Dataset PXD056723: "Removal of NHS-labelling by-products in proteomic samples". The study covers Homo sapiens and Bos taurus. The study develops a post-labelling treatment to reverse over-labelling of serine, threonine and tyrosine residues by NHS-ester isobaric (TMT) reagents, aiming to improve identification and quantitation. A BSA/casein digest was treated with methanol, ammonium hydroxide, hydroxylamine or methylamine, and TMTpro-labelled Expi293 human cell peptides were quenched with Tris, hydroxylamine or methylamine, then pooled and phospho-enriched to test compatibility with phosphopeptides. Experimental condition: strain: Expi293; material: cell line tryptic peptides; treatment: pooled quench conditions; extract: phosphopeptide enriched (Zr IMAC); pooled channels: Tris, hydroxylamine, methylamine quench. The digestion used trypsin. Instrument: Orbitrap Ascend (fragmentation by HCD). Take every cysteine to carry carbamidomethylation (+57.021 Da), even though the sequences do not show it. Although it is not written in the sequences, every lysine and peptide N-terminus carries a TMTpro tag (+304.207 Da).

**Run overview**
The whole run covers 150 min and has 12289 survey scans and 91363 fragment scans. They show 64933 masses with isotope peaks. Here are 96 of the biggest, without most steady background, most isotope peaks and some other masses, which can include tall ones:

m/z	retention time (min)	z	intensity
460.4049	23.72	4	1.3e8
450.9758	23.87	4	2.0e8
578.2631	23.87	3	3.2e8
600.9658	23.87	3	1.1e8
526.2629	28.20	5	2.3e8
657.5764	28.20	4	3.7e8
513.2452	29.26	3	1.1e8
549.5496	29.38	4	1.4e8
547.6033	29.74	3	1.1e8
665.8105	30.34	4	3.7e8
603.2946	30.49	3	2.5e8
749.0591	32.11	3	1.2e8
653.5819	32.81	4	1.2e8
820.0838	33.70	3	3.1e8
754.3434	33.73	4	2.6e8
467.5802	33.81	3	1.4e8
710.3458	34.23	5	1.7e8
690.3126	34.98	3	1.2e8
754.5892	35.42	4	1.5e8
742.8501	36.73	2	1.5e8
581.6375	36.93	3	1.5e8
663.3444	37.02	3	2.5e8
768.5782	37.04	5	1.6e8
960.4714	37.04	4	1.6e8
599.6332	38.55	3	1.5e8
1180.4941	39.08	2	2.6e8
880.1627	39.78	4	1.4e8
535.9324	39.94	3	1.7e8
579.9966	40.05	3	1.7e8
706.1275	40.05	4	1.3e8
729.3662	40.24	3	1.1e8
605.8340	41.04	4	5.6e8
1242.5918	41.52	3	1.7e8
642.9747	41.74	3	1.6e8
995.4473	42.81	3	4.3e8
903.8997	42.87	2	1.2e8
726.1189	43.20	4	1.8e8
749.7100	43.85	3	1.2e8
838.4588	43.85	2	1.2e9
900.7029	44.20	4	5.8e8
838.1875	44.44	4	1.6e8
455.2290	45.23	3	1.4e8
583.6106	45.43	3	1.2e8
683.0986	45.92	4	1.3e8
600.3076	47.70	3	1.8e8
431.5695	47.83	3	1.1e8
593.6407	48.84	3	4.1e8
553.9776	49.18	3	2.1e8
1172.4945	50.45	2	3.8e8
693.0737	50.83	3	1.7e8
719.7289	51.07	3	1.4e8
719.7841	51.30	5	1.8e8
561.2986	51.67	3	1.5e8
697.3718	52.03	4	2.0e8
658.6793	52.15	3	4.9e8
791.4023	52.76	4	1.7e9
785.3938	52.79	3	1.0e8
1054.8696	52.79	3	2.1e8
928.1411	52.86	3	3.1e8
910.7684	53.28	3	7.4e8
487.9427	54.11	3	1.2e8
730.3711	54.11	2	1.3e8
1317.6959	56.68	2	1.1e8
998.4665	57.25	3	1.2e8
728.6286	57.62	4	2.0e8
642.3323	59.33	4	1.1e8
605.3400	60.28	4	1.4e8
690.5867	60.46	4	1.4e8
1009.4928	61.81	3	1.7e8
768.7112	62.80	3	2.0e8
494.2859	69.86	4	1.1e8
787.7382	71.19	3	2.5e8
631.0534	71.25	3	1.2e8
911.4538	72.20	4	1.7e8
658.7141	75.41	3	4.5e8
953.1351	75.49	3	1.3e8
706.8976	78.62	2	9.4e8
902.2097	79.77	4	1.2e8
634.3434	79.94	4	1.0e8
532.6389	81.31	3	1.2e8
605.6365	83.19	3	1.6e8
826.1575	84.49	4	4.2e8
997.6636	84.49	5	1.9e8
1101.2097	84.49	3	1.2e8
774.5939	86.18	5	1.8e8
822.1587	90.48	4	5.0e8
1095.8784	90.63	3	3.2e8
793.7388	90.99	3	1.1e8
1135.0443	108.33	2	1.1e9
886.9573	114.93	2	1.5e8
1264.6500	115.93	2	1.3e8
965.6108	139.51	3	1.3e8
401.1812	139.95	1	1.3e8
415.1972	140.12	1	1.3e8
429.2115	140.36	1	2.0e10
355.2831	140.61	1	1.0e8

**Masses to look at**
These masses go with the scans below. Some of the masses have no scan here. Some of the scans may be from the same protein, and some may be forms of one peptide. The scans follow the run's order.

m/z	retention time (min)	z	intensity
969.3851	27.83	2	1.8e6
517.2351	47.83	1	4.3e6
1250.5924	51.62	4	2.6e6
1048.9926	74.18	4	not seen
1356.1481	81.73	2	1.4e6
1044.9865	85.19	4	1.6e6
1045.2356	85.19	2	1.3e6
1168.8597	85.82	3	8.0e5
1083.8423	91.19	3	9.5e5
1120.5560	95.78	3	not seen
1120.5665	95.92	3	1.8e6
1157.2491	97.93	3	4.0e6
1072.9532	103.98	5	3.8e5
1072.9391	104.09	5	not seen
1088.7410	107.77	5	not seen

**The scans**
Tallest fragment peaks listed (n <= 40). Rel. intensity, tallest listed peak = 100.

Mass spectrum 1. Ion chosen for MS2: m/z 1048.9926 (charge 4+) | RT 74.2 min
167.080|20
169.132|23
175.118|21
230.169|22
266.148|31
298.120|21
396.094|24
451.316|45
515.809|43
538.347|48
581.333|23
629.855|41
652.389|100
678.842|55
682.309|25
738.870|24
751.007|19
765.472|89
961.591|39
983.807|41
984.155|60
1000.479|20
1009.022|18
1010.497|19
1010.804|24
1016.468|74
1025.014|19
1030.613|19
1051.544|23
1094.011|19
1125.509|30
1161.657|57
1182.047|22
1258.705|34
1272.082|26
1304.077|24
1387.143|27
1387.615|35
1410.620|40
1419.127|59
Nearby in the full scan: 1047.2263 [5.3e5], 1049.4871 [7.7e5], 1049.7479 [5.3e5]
Interpretation: M(+15.99)ESLSSHRIDEDGENTQIEDTEPMS(+79.97)PVLNSK
Estimated confidence: 0.60
Also possible: M(+15.99)ESLSSHRLDEDGENTQIEDTEPMS(+79.97)PVLNSK (confidence 0.30)
Marked peaks (best match):
ion	m/z
int(PMS(+79.97))	396.094
y1	451.316
y7-98^2	515.809
y2	538.347
y8-98^2	581.333
y9-98^2	629.855
y3	652.389
y9^2	678.842
b10^2	738.870
y4	765.472
y6	961.591
y7-98	1030.613
b17^2	1125.509
y8-98	1161.657
b18^2	1182.047
y9-98	1258.705
b20^2	1304.077
b22-17^2	1410.620
b22^2	1419.127

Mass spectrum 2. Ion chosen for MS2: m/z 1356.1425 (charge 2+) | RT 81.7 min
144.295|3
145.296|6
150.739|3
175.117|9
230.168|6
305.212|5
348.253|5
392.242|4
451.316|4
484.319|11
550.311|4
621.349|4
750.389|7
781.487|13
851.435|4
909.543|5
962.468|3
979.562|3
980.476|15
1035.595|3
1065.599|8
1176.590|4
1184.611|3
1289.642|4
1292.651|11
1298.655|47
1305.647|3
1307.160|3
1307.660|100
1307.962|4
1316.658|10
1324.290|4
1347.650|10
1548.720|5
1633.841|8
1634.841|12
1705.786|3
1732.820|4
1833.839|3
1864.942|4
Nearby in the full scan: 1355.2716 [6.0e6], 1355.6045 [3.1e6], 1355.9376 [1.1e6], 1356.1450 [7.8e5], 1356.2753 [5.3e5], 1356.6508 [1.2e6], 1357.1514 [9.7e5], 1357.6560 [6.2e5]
Interpretation: SGTAETEPVEQDSS(+79.97)QPSLPLVR
Estimated confidence: 0.55
Also possible: SGTAETEPVEQDS(+79.97)SQPSLPLVR (confidence 0.45)
Marked peaks (best match):
ion	m/z
y1	175.117
intact tag	305.212
b1	392.242
y4	484.319
b3	550.311
b4	621.349
b5	750.389
y7	781.487
b6	851.435
y8	909.543
b7-18	962.468
b7	980.476
y10-98	1065.599
b9	1176.590
b10	1305.647
parent-98^2	1307.160
b12	1548.720
y15-98	1633.841
y15-98+i	1634.841

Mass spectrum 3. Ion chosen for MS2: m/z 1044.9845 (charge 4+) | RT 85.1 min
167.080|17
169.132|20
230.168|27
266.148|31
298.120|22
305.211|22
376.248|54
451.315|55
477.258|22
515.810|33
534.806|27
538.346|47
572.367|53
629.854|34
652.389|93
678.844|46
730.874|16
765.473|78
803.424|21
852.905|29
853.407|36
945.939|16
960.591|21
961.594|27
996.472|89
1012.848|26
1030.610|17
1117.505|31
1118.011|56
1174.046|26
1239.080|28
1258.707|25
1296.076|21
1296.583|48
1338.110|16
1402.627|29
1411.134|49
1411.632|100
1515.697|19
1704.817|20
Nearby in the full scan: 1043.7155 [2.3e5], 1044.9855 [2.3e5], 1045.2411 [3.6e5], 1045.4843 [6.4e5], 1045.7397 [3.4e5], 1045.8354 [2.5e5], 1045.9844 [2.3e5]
Interpretation: MESLSSHRIDEDGENTQIEDTEPMS(+79.97)PVLNSK
Estimated confidence: 0.60
Also possible: MESLSSHRLDEDGENTQIEDTEPMS(+79.97)PVLNSK (confidence 0.30)
Marked peaks (best match):
ion	m/z
intact tag	305.211
y1	451.315
y7-98^2	515.810
y2	538.346
y9-98^2	629.854
y3	652.389
y9^2	678.844
b10^2	730.874
y4	765.473
b12^2	852.905
b12^2+i	853.407
b14^2	945.939
y6	961.594
y7-98	1030.610
b17^2	1117.505
b17^2+i	1118.011
b18^2	1174.046
y9-98	1258.707
b20^2	1296.076
b20^2+i	1296.583
b21-17^2	1338.110
b22-17^2	1402.627
b22^2	1411.134
b22^2+i	1411.632
b12	1704.817

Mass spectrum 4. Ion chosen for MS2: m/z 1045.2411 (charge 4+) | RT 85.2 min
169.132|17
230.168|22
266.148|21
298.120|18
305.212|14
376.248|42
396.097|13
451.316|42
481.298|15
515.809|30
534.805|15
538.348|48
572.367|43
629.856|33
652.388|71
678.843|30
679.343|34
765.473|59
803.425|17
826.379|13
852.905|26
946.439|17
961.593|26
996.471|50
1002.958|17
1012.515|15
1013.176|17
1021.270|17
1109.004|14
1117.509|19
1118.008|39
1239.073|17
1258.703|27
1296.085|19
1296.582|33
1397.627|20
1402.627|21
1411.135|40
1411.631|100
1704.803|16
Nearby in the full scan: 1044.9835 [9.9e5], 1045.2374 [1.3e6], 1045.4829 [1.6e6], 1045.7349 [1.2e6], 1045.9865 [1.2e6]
Interpretation: MESLSSHRIDEDGENTQIEDTEPMS(+79.97)PVLNSK picked at isotope +1
Estimated confidence: 0.80
Also possible: MESLSSHRLDEDGENTQIEDTEPMS(+79.97)PVLNSK picked at isotope +1 (confidence 0.10)
Marked peaks (best match):
ion	m/z
intact tag	305.212
int(PMS(+79.97))	396.097
y1	451.316
y6^2	481.298
y7-98^2	515.809
y2	538.348
y9-98^2	629.856
y3	652.388
y9^2	678.843
y9^2+i	679.343
y4	765.473
b12^2	852.905
y6	961.593
b15^2	1002.958
b17-17^2	1109.004
b17^2	1117.509
b17^2+i	1118.008
y9-98	1258.703
b20^2	1296.085
b20^2+i	1296.582
b22-17^2	1402.627
b22^2	1411.135
b22^2+i	1411.631
b12	1704.803

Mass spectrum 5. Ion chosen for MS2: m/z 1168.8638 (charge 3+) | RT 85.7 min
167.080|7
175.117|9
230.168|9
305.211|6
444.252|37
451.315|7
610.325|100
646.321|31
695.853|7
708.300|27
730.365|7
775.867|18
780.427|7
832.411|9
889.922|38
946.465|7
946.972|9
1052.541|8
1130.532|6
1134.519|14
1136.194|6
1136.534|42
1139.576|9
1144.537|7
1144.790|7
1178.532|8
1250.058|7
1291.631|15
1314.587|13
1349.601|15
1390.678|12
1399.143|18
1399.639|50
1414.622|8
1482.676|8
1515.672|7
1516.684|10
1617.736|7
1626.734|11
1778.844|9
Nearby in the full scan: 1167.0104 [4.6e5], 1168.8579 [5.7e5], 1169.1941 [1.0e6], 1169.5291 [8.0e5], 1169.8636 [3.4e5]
Interpretation: GREETVAEDVCIDLTCDSGSQAVPS(+79.97)PATR
Estimated confidence: 0.98
Also possible: n/a
Marked peaks:
ion	m/z
y1	175.117
intact tag	305.211
y4	444.252
y6-98	610.325
b9^2	646.321
b10^2	695.853
y6	708.300
b11^2	775.867
y8-98	780.427
b12^2	832.411
b13^2	889.922
b14^2	946.465
b14^2+i	946.972
y11-98	1052.541
b17^2	1134.519
parent-98^3	1136.194
y12-98	1139.576
b20^2	1250.058
b9	1291.631
b22^2	1349.601
b23^2	1399.143
b23^2+i	1399.639
y14-98	1414.622
y15-98	1515.672
y15-98+i	1516.684
b13	1778.844

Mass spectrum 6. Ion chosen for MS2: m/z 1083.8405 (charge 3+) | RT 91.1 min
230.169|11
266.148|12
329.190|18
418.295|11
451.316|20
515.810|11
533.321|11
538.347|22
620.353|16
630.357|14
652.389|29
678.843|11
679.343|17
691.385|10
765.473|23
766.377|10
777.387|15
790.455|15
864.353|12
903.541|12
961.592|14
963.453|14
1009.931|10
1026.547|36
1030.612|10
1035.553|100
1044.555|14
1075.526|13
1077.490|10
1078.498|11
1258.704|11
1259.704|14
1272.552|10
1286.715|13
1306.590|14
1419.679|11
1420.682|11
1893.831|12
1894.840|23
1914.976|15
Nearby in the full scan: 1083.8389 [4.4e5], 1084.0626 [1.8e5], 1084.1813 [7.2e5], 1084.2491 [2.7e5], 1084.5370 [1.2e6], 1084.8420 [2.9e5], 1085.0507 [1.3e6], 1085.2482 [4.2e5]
Interpretation: IDEDGENTQIEDTEPMS(+79.97)PVLNSK
Estimated confidence: 0.65
Also possible: LDEDGENTQIEDTEPMS(+79.97)PVLNSK (confidence 0.30)
Marked peaks (best match):
ion	m/z
b1	418.295
y1	451.316
y7-98^2	515.810
b2	533.321
y2	538.347
y3	652.389
y9^2	678.843
y9^2+i	679.343
y4	765.473
b4	777.387
y6	961.592
b6	963.453
y7-98	1030.612
b7	1077.490
y16-17^2	1078.498
y9-98	1258.704
y9-98+i	1259.704
b9	1306.590
b10	1419.679
b10+i	1420.682
b14	1893.831
b14+i	1894.840

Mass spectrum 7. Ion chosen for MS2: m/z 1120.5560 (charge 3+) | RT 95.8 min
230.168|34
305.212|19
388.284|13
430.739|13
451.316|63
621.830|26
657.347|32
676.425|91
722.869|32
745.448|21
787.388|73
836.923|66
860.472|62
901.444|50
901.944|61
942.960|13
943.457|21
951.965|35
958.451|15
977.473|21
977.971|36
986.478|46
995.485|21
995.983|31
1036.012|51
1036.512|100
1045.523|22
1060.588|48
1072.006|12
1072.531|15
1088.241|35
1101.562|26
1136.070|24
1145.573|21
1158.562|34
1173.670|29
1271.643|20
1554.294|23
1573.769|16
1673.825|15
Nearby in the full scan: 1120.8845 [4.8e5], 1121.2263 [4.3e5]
Interpretation: KECSEAMEVETSVISIDS(+79.97)PQK
Estimated confidence: 0.99
Also possible: n/a
Marked peaks:
ion	m/z
intact tag	305.212
y5-98^2	430.739
y1	451.316
b5^2	621.830
b6^2	657.347
y3	676.425
b7^2	722.869
y4-98	745.448
b8^2	787.388
b9^2	836.923
y5-98	860.472
b10^2	901.444
b10^2+i	901.944
b11-18^2	942.960
b11-17^2	943.457
b11^2	951.965
y5	958.451
b12-18^2	986.478
b12^2	995.485
b12^2+i	995.983
b13-18^2	1036.012
b13-17^2	1036.512
y7-98	1060.588
b14^2	1101.562
b15-18^2	1136.070
y7	1158.562
y8-98	1173.670
y8	1271.643
b8	1573.769

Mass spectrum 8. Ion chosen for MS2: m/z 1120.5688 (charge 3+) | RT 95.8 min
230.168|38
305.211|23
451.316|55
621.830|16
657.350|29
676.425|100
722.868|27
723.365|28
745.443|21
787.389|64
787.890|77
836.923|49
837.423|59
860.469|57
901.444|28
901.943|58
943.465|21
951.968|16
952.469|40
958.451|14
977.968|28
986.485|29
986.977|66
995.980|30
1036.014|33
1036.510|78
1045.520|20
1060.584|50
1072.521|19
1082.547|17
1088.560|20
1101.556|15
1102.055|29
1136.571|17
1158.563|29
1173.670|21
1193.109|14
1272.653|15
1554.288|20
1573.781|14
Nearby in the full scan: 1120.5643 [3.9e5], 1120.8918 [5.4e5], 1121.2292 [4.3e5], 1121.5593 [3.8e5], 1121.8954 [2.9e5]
The same precursor as scan 7 and at about the same time. Recurring here: that scan's b9^2, b10^2, b11^2, b14^2, y1, y3, y5 and y7.
Interpretation: KECSEAMEVETSVISIDS(+79.97)PQK
Estimated confidence: 0.99
Also possible: n/a
Marked peaks:
ion	m/z
intact tag	305.211
y1	451.316
b5^2	621.830
b6^2	657.350
y3	676.425
b7^2	722.868
b7^2+i	723.365
y4-98	745.443
b8^2	787.389
b8^2+i	787.890
b9^2	836.923
b9^2+i	837.423
y5-98	860.469
b10^2	901.444
b10^2+i	901.943
b11^2	951.968
y5	958.451
b12-18^2	986.485
b12-17^2	986.977
b13-18^2	1036.014
b13-17^2	1036.510
y7-98	1060.584
b14^2	1101.556
b14^2+i	1102.055
y7	1158.563
y8-98	1173.670
b16-17^2	1193.109
b8	1573.781

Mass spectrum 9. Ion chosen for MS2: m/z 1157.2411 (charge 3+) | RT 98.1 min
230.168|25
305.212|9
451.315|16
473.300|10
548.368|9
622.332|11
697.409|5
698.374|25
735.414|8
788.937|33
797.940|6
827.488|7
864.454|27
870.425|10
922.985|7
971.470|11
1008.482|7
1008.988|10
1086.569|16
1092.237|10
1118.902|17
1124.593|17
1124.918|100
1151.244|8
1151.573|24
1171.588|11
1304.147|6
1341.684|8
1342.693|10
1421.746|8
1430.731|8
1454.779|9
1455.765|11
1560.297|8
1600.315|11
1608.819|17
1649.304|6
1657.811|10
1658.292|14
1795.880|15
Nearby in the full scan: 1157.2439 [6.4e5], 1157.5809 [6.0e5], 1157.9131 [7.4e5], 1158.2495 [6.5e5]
Interpretation: TSEIEPKNS(+79.97)PEDLGLSLTGDSCK
Estimated confidence: 0.99
Also possible: n/a
Marked peaks:
ion	m/z
intact tag	305.212
y1	451.315
b3	622.332
b7^2	697.409
y3	698.374
b4	735.414
b9-98^2	788.937
b5	864.454
y5	870.425
y6	971.470
b12^2	1008.482
b12^2+i	1008.988
parent-98^3	1124.593
parent-18^3	1151.244
parent-17^3	1151.573
y8	1171.588
y10	1341.684
y10+i	1342.693
y11	1454.779
b9-17	1657.811
y14	1795.880

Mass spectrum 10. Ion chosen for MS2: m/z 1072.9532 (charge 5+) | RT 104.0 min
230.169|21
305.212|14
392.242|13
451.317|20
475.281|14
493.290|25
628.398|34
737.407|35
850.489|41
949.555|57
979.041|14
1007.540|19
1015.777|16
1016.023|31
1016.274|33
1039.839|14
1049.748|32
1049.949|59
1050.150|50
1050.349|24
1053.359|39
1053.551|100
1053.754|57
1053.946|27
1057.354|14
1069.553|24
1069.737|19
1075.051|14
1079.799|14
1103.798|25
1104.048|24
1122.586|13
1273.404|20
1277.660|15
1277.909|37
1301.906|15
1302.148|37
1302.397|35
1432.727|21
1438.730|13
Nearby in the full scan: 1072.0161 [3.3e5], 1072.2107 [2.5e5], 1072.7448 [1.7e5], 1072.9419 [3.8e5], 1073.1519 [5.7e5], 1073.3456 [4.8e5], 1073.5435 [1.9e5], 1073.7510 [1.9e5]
Interpretation: STPFIVPSS(+79.97)PTEQEGRQDKPMDTSVLSEEGGEPFQKK picked at isotope +1
Estimated confidence: 0.60
Also possible: STPFIVPS(+79.97)SPTEQEGRQDKPMDTSVLSEEGGEPFQKK picked at isotope +1 (confidence 0.10); STPFIVPSSPTEQEGRQDKPMDTS(+79.97)VLSEEGGEPFQKK picked at isotope +1 (confidence 0.10)
Marked peaks (best match):
ion	m/z
intact tag	305.212
b1	392.242
y1	451.317
b2-18	475.281
b2	493.290
y5^2	628.398
b4	737.407
b5	850.489
b6	949.555
y12^2	979.041

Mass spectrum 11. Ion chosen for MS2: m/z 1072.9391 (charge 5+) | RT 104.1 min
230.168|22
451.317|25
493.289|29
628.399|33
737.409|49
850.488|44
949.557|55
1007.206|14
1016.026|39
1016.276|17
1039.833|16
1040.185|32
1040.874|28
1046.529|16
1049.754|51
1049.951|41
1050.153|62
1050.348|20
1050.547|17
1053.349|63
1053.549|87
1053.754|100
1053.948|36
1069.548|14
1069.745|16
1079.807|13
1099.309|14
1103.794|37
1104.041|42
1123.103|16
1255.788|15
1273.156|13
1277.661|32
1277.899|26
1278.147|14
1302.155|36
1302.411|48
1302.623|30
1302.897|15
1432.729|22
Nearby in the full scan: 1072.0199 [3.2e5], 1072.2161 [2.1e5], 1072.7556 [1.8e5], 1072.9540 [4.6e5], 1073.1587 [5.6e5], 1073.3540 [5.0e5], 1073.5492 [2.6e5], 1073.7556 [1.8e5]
Interpretation: STPFIVPSS(+79.97)PTEQEGRQDKPMDTSVLSEEGGEPFQKK picked at isotope +1
Estimated confidence: 0.35
Also possible: STPFIVPS(+79.97)SPTEQEGRQDKPMDTSVLSEEGGEPFQKK picked at isotope +1 (confidence 0.05)
Marked peaks (best match):
ion	m/z
y1	451.317
b2	493.289
y5^2	628.399
b4	737.409
b5	850.488
b6	949.557
y19^3	1007.206
y5	1255.788

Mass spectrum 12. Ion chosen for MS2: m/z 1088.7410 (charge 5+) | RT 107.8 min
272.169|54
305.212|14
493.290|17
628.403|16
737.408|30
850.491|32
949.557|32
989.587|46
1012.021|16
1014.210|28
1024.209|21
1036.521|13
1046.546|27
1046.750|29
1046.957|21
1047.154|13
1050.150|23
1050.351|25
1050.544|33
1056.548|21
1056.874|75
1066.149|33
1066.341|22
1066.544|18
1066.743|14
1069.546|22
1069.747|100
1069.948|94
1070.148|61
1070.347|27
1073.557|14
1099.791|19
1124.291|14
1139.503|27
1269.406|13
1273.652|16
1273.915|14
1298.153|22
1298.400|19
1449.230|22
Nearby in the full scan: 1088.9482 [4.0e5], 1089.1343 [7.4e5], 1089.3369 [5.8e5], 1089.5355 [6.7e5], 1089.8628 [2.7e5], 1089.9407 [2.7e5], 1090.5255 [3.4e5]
Interpretation: STPFIVPSS(+79.97)PTEQEGRQDKPMDTSVLS(+79.97)EEGGEPFQKK
Estimated confidence: 0.10
Also possible: STPFIVPS(+79.97)S(+79.97)PTEQEGRQDKPMDTSVLSEEGGEPFQKK (confidence 0.10); STPFIVPSS(+79.97)PTEQEGRQDKPMDTS(+79.97)VLSEEGGEPFQKK (confidence 0.10)
Marked peaks (best match):
ion	m/z
intact tag	305.212
b2	493.290
y5^2	628.403
b4	737.408
b5	850.491
b6	949.557

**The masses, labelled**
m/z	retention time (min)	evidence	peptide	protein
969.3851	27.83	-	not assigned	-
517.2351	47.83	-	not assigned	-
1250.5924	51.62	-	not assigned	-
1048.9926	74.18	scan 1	M(+15.99)ESLSSHRIDEDGENTQIEDTEPMS(+79.97)PVLNSK (I or L uncertain)	TP53BP1
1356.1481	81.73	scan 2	SGTAETEPVEQDSS(+79.97)QPSLPLVR (site uncertain)	TP53BP1
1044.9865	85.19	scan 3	MESLSSHRIDEDGENTQIEDTEPMS(+79.97)PVLNSK (I or L uncertain)	TP53BP1
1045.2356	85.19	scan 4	MESLSSHRIDEDGENTQIEDTEPMS(+79.97)PVLNSK picked at isotope +1 (I or L uncertain)	TP53BP1
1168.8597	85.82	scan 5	GREETVAEDVCIDLTCDSGSQAVPS(+79.97)PATR	TP53BP1
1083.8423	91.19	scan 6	IDEDGENTQIEDTEPMS(+79.97)PVLNSK (I or L uncertain)	TP53BP1
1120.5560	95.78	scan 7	KECSEAMEVETSVISIDS(+79.97)PQK	TP53BP1
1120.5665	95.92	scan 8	KECSEAMEVETSVISIDS(+79.97)PQK	TP53BP1
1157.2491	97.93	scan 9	TSEIEPKNS(+79.97)PEDLGLSLTGDSCK	TP53BP1
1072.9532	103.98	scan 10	STPFIVPSS(+79.97)PTEQEGRQDKPMDTSVLSEEGGEPFQKK picked at isotope +1 (uncertain)	TP53BP1, if the peptide is right
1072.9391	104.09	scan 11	STPFIVPSS(+79.97)PTEQEGRQDKPMDTSVLSEEGGEPFQKK picked at isotope +1 (only a guess)	TP53BP1, if the peptide is right
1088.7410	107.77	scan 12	STPFIVPSS(+79.97)PTEQEGRQDKPMDTSVLS(+79.97)EEGGEPFQKK (only a guess)	TP53BP1, if the peptide is right

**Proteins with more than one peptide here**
- Scans 1, 2, 3, 4, 5, 6, 7, 8 and 9: 6 peptides of TP53-binding protein 1 (TP53BP1, Q12888). These scans cover residues 492-514, 528-558, 606-634, 710-730 and 818-839 of its 1972 residues. Scans 10, 11 and 12 may belong here too.